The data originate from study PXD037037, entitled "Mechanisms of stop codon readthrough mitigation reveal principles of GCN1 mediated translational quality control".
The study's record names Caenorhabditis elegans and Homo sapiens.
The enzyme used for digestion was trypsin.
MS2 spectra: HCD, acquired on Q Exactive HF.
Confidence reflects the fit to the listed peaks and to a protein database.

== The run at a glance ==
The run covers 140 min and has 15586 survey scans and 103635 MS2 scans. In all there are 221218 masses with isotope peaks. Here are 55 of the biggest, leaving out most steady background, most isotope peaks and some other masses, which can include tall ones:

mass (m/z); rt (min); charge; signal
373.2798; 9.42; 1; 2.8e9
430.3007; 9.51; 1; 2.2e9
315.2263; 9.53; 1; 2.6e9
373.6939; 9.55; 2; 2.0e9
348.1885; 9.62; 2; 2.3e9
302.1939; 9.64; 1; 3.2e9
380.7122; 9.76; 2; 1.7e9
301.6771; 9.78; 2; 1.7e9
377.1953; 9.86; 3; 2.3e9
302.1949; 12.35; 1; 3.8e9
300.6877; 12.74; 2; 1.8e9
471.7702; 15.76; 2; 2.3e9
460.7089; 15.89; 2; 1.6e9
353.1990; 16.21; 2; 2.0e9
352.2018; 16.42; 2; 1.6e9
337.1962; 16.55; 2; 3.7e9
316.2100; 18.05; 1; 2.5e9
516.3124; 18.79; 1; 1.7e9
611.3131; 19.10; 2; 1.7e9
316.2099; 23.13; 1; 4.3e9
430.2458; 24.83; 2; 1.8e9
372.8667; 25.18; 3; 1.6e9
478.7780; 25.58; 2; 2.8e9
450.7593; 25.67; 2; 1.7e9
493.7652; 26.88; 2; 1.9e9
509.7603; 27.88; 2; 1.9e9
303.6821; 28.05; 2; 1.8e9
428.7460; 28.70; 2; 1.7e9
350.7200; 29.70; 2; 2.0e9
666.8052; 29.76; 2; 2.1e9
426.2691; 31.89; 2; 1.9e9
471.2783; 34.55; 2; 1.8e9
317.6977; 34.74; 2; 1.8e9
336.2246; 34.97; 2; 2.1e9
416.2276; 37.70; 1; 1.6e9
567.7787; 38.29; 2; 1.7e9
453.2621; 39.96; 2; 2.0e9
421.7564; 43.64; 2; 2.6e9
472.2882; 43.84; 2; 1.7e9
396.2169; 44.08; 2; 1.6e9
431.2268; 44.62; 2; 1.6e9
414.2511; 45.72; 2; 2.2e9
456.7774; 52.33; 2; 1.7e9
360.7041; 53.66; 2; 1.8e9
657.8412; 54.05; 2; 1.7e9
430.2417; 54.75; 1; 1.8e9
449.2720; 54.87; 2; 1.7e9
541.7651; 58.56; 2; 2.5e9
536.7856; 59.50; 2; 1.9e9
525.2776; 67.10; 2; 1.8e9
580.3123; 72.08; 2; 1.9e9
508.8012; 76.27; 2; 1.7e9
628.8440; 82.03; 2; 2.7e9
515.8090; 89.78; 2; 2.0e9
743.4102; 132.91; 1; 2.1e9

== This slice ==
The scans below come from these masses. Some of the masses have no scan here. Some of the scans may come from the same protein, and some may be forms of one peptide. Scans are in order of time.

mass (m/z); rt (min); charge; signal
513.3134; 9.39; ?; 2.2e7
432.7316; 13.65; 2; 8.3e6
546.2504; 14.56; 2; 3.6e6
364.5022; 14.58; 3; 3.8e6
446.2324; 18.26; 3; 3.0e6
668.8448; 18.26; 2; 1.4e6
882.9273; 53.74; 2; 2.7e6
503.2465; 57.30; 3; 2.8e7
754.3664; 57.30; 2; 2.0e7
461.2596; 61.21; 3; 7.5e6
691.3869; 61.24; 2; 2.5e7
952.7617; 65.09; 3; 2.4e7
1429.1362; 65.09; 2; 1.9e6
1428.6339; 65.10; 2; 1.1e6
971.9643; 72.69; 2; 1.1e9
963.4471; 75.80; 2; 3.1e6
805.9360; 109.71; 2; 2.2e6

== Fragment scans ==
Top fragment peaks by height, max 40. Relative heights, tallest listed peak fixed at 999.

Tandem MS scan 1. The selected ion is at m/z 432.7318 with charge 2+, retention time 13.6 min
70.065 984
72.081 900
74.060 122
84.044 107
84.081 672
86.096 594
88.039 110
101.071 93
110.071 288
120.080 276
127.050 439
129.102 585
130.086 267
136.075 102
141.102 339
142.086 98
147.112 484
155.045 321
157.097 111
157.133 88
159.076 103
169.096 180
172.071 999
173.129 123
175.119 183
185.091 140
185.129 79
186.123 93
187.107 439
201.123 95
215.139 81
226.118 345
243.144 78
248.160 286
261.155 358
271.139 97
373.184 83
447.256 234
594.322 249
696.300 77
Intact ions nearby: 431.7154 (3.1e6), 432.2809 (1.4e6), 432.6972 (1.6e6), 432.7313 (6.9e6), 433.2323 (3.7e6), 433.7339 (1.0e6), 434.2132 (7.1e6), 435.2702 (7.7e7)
Suggested sequence: GNVFK[Carboxymethyl]NK
Confidence in the match: 0.75
Close rivals: something unlisted (0.25)
From: Large ribosomal subunit protein eL19 (RPL19, P84098, Homo sapiens), if the peptide is right
Fragment ions: 72.081: imm. V, 84.081: imm. K-NH3, 120.080: imm. F, 129.102: y1-H2O, 130.086: y1-NH3, 147.112: y1, 155.045: b2-NH3, 172.071: b2, 243.144: a3, 261.155: y2, 271.139: b3, 447.256: y3, 594.322: y4

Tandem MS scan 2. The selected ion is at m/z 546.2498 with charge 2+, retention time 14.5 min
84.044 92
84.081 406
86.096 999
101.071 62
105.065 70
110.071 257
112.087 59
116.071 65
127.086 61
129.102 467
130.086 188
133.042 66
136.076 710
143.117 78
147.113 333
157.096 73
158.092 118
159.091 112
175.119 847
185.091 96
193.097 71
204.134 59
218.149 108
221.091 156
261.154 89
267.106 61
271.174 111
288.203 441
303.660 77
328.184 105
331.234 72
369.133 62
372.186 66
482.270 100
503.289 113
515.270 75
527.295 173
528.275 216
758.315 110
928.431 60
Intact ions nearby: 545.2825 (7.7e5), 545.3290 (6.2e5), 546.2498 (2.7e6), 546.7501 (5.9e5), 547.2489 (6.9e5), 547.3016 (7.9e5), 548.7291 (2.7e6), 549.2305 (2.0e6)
Suggested sequence: YGIC[Carbamidomethyl]AHENK
Confidence in the match: 0.99
From: Palmitoyltransferase ZDHHC13 (ZDHHC13, Q8IUH4, Homo sapiens)
Fragment ions: 84.044: imm. E-H2O, 84.081: imm. K-NH3, 86.096: imm. L/I, 110.071: imm. H, 129.102: y1-H2O, 130.086: y1-NH3, 133.042: imm. C(cam), 136.076: imm. Y, 147.113: y1, 193.097: a2, 221.091: b2, 261.154: y2, 267.106: internal HE, 369.133: internal C[Carbamidomethyl]AH, 372.186: y3-H2O, 758.315: y6, 928.431: y8

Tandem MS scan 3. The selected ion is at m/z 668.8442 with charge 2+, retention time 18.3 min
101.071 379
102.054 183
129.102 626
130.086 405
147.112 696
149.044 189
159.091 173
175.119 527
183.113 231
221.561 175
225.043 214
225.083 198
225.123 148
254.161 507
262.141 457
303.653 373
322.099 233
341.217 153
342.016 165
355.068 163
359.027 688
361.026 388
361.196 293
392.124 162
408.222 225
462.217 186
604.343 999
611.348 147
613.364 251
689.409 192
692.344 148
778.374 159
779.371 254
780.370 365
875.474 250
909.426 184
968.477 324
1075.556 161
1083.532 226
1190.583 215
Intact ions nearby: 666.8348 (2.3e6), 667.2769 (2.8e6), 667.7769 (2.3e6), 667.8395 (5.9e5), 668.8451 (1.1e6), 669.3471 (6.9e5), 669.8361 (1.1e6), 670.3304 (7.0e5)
Suggested sequence: PRPAPAVGEAEDK
Confidence in the match: 0.85
Close rivals: something unlisted (0.15)
From: Y-box-binding protein 3 (YBX3, P16989, Homo sapiens)
Fragment ions: 102.054: imm. E, 129.102: y1-H2O, 130.086: y1-NH3, 147.112: y1, 254.161: b2, 262.141: y2, 462.217: y4, 689.409: b7, 875.474: b9, 968.477: y10-H2O, 1075.556: b11, 1083.532: y11, 1190.583: b12

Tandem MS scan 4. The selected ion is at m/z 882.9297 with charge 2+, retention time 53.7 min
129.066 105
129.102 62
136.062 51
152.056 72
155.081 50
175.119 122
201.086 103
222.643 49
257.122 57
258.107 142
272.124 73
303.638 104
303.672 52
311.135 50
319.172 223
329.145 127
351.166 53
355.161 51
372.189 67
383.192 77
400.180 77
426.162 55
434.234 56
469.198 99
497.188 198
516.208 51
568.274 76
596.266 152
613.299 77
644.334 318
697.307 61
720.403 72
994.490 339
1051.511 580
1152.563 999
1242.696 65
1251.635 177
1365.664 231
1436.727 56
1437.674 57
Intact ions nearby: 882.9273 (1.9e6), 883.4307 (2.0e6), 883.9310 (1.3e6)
Suggested sequence: GAEAANVTGPD[Dehydrated]GVPVEGSR
Confidence in the match: 0.85
Close rivals: something unlisted (0.15)
From: Y-box-binding protein 3 (YBX3, P16989, Homo sapiens)
Fragment ions: 129.066: b2, 155.081: internal GP, 175.119: y1, 201.086: internal AE, 257.122: internal AAN, 258.107: b3, 272.124: internal AEA, 311.135: b4-H2O, 319.172: y3, 329.145: b4, 351.166: internal PD[Dehydrated]GV, 372.189: a5, 383.192: internal PVEG, 400.180: b5, 568.274: y12-NH3 2+, 596.266: b7-NH3, 613.299: b7, 644.334: y6, 697.307: b8-NH3, 994.490: y10, 1051.511: y11, 1152.563: y12, 1251.635: y13, 1365.664: y14, 1436.727: y15

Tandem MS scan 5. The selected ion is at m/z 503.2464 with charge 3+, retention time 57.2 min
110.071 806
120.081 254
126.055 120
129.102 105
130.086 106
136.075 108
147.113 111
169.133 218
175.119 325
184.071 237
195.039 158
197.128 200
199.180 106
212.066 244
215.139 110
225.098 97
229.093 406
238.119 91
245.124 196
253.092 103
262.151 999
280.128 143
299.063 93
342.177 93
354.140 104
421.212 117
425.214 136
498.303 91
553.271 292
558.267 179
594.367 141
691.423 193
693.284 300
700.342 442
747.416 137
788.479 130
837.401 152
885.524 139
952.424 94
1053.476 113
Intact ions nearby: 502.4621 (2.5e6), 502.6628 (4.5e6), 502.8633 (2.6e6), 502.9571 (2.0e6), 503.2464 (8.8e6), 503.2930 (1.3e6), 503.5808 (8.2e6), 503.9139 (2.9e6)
Suggested sequence: NNILTDHFQYSR
Confidence in the match: 0.99
From: Solute carrier family 35 member E1 (SLC35E1, Q96K37, Homo sapiens)
Fragment ions: 110.071: imm. H, 120.081: imm. F, 136.075: imm. Y, 175.119: y1, 197.128: internal LT-H2O, 212.066: b2-NH3, 215.139: internal LT, 225.098: internal DH-CO, 229.093: b2, 245.124: y2-NH3, 253.092: internal DH, 262.151: y2, 342.177: b3, 354.140: internal TDH, 425.214: y3, 553.271: y4, 700.342: y5, 837.401: y6, 952.424: y7, 1053.476: y8

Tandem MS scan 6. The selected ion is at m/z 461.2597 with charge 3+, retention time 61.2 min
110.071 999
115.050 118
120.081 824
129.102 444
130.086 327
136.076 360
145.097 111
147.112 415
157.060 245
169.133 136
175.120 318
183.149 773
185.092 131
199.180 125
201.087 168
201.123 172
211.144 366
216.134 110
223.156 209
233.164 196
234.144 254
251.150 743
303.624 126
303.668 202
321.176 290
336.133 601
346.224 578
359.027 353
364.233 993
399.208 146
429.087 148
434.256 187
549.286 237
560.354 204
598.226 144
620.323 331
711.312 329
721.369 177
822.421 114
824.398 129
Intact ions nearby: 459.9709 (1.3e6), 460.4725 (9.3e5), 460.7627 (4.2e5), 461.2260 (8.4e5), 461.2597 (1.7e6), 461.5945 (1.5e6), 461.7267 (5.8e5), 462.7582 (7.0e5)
Suggested sequence: HLLPVTTADLSSK
Confidence in the match: 0.99
From: Solute carrier family 35 member E1 (SLC35E1, Q96K37, Homo sapiens)
Fragment ions: 110.071: imm. H, 129.102: y1-H2O, 130.086: y1-NH3, 147.112: y1, 183.149: internal LP-CO, 201.123: internal VT, 211.144: internal LP, 216.134: y2-H2O, 223.156: a2, 234.144: y2, 251.150: b2, 321.176: y3, 346.224: b3-H2O, 364.233: b3, 434.256: y4, 549.286: y5, 560.354: b5, 620.323: y6, 721.369: y7, 822.421: y8

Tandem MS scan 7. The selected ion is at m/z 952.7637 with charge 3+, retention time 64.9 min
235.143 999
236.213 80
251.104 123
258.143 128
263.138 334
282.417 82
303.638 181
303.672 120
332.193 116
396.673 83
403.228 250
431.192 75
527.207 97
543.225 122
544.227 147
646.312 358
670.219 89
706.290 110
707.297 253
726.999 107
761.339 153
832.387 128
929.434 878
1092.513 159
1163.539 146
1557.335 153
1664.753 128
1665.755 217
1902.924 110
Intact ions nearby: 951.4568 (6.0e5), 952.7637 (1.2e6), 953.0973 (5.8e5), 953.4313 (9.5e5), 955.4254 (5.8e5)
Suggested sequence: VYYDGTVEQHPFGEAAYPADGADAGQK
Confidence in the match: 0.90
From: UPF0669 protein C6orf120 (C6orf120, Q7Z4R8, Homo sapiens)
Fragment ions: 235.143: a2, 258.143: y2-NH3, 263.138: b2, 332.193: y3, 403.228: y4, 431.192: internal PFGE, 527.207: internal PADGAD, 646.312: y7, 761.339: y8, 832.387: y9, 929.434: y10, 1092.513: y11, 1163.539: y12, 1664.753: y17, 1665.755: y17 isotope

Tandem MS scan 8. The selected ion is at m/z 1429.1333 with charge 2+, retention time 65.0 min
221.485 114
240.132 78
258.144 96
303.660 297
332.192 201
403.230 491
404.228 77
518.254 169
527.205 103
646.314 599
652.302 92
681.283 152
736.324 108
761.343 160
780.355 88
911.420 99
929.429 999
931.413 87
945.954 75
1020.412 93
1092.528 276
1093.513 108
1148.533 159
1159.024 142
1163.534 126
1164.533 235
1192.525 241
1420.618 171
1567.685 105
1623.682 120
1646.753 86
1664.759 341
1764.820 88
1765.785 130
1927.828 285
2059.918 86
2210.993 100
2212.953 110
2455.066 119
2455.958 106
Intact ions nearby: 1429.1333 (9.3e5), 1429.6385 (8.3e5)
Suggested sequence: VYYDGTVEQHPFGEAAYPADGADAGQK selected as M+1
Confidence in the match: 0.65
Close rivals: VYYDGTVEQ[Deamidated]HPFGEAAYPADGADAGQK (0.25)
The 1 Da shift has two readings: isotope or deamidation.
From: UPF0669 protein C6orf120 (C6orf120, Q7Z4R8, Homo sapiens)
Fragment ions for the leading candidate: 258.144: y2-NH3, 332.192: y3, 403.230: y4, 518.254: y5, 527.205: internal PADGAD, 646.314: y7, 681.283: b6-H2O, 761.343: y8, 780.355: b7-H2O, 911.420: y10-H2O, 929.429: y10, 1163.534: y12, 1164.533: a10, 1192.525: b10, 1420.618: y15, 1567.685: y16, 1646.753: y17-H2O, 1664.759: y17, 1764.820: b16, 1927.828: b17, 2210.993: b20

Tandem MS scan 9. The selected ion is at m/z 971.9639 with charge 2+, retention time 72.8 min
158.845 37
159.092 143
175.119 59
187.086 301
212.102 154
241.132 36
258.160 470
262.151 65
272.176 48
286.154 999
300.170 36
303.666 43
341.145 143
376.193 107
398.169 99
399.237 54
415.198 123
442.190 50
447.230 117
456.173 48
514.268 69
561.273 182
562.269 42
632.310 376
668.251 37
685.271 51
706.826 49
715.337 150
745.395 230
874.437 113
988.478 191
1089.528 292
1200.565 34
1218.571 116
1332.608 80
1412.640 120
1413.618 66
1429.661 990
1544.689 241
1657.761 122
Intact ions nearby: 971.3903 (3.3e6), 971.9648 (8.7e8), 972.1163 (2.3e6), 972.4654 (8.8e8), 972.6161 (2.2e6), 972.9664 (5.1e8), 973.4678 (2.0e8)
Suggested sequence: VWLDPNETNEIANANSR
Confidence in the match: 0.99
From: Large ribosomal subunit protein eL19 (RPL19, P84098, Homo sapiens)
Fragment ions: 159.092: imm. W, 175.119: y1, 212.102: internal PN, 258.160: a2, 262.151: y2, 272.176: internal WL-CO, 286.154: b2, 300.170: internal WL, 341.145: internal PNE, 376.193: y3, 399.237: b3, 415.198: internal WLD, 442.190: internal PNET, 447.230: y4, 456.173: internal DPNE, 514.268: b4, 561.273: y5, 632.310: y6, 706.826: y13-NH3 2+, 715.337: y13 2+, 745.395: y7, 874.437: y8, 988.478: y9, 1089.528: y10, 1200.565: y11-H2O, 1218.571: y11, 1332.608: y12, 1412.640: y13-NH3, 1429.661: y13, 1544.689: y14, 1657.761: y15

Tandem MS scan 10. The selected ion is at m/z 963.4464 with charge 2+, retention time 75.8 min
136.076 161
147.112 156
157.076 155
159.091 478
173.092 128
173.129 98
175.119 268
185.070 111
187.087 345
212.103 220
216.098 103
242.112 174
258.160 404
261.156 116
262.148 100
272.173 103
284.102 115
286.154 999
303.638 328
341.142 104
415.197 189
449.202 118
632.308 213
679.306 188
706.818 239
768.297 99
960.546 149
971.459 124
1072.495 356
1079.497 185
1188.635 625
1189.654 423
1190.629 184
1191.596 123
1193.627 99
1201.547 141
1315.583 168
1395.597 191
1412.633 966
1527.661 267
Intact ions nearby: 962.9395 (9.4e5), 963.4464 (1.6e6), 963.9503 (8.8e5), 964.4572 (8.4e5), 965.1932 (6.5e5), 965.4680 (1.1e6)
Compared with scan 9, this peptide measures about 17.03 Da lighter. Shared peaks include that scan's b2, y1, y2 and y6. Moved by the same mass: that scan's y9 to 971.459, y10 to 1072.495, y11 to 1201.547, y12 to 1315.583, y13 to 1412.633.
Suggested sequence: VWLDPNETN[Ammonia-loss]EIANANSR
Confidence in the match: 0.70
Close rivals: something unlisted (0.30)
From: Large ribosomal subunit protein eL19 (RPL19, P84098, Homo sapiens), if the peptide is right
Fragment ions: 159.091: imm. W, 175.119: y1, 212.103: internal PN, 258.160: a2, 262.148: y2, 286.154: b2, 341.142: internal PNE, 415.197: internal WLD, 632.308: y6, 706.818: y13 2+, 971.459: y9, 1072.495: y10, 1201.547: y11, 1315.583: y12, 1395.597: y13-NH3, 1412.633: y13, 1527.661: y14

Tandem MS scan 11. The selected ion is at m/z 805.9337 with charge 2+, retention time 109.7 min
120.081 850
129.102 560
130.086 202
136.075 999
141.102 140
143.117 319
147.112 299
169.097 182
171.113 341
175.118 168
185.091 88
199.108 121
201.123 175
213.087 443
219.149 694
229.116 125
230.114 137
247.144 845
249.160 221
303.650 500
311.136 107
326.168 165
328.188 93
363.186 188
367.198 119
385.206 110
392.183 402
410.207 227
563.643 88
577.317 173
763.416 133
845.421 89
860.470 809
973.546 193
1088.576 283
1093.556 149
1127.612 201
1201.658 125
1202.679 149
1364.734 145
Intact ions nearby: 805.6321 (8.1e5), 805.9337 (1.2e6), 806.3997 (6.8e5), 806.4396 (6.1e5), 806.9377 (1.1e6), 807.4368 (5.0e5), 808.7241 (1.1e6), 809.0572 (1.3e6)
Suggested sequence: VFYLDLPSVTISEK
Confidence in the match: 0.99
From: Protein DBF4 homolog A (DBF4, Q9UBU7, Homo sapiens)
Fragment ions: 120.081: imm. F, 129.102: y1-H2O, 130.086: y1-NH3, 136.075: imm. Y, 147.112: y1, 185.091: internal PS, 201.123: internal VT, 219.149: a2, 229.116: internal LD, 247.144: b2, 311.136: internal FY, 326.168: internal DLP, 363.186: y3, 385.206: internal PSVT, 392.183: internal YLD, 410.207: b3, 577.317: y5, 763.416: y7, 860.470: y8, 973.546: y9, 1088.576: y10, 1201.658: y11, 1364.734: y12

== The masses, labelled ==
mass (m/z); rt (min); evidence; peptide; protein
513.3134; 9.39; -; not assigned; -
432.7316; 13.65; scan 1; GNVFK[Carboxymethyl]NK (uncertain); RPL19, if the peptide is right
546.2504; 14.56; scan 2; YGIC[Carbamidomethyl]AHENK; ZDHHC13
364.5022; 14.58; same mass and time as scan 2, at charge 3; YGIC[Carbamidomethyl]AHENK; ZDHHC13
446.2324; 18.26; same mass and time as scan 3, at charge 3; PRPAPAVGEAEDK; YBX3
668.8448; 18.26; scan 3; PRPAPAVGEAEDK; YBX3
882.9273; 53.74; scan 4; GAEAANVTGPD[Dehydrated]GVPVEGSR; YBX3
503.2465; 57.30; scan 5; NNILTDHFQYSR; SLC35E1
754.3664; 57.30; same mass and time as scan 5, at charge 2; NNILTDHFQYSR; SLC35E1
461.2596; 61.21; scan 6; HLLPVTTADLSSK; SLC35E1
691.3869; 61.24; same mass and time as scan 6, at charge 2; HLLPVTTADLSSK; SLC35E1
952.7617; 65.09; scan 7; VYYDGTVEQHPFGEAAYPADGADAGQK; C6orf120
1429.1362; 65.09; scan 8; VYYDGTVEQHPFGEAAYPADGADAGQK selected as M+1 (uncertain); C6orf120
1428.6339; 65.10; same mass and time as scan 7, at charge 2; VYYDGTVEQHPFGEAAYPADGADAGQK; C6orf120
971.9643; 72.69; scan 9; VWLDPNETNEIANANSR; RPL19
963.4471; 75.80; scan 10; VWLDPNETN[Ammonia-loss]EIANANSR (uncertain); RPL19, if the peptide is right
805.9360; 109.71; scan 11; VFYLDLPSVTISEK; DBF4

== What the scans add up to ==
- Scans 3 and 4: 2 peptides of Y-box-binding protein 3 (YBX3, P16989, Homo sapiens). These scans cover residues 151-169 and 299-311 of its 372 residues.
- Scans 5 and 6: 2 peptides of Solute carrier family 35 member E1 (SLC35E1, Q96K37, Homo sapiens). These scans cover residues 346-358 and 385-396 of its 410 residues.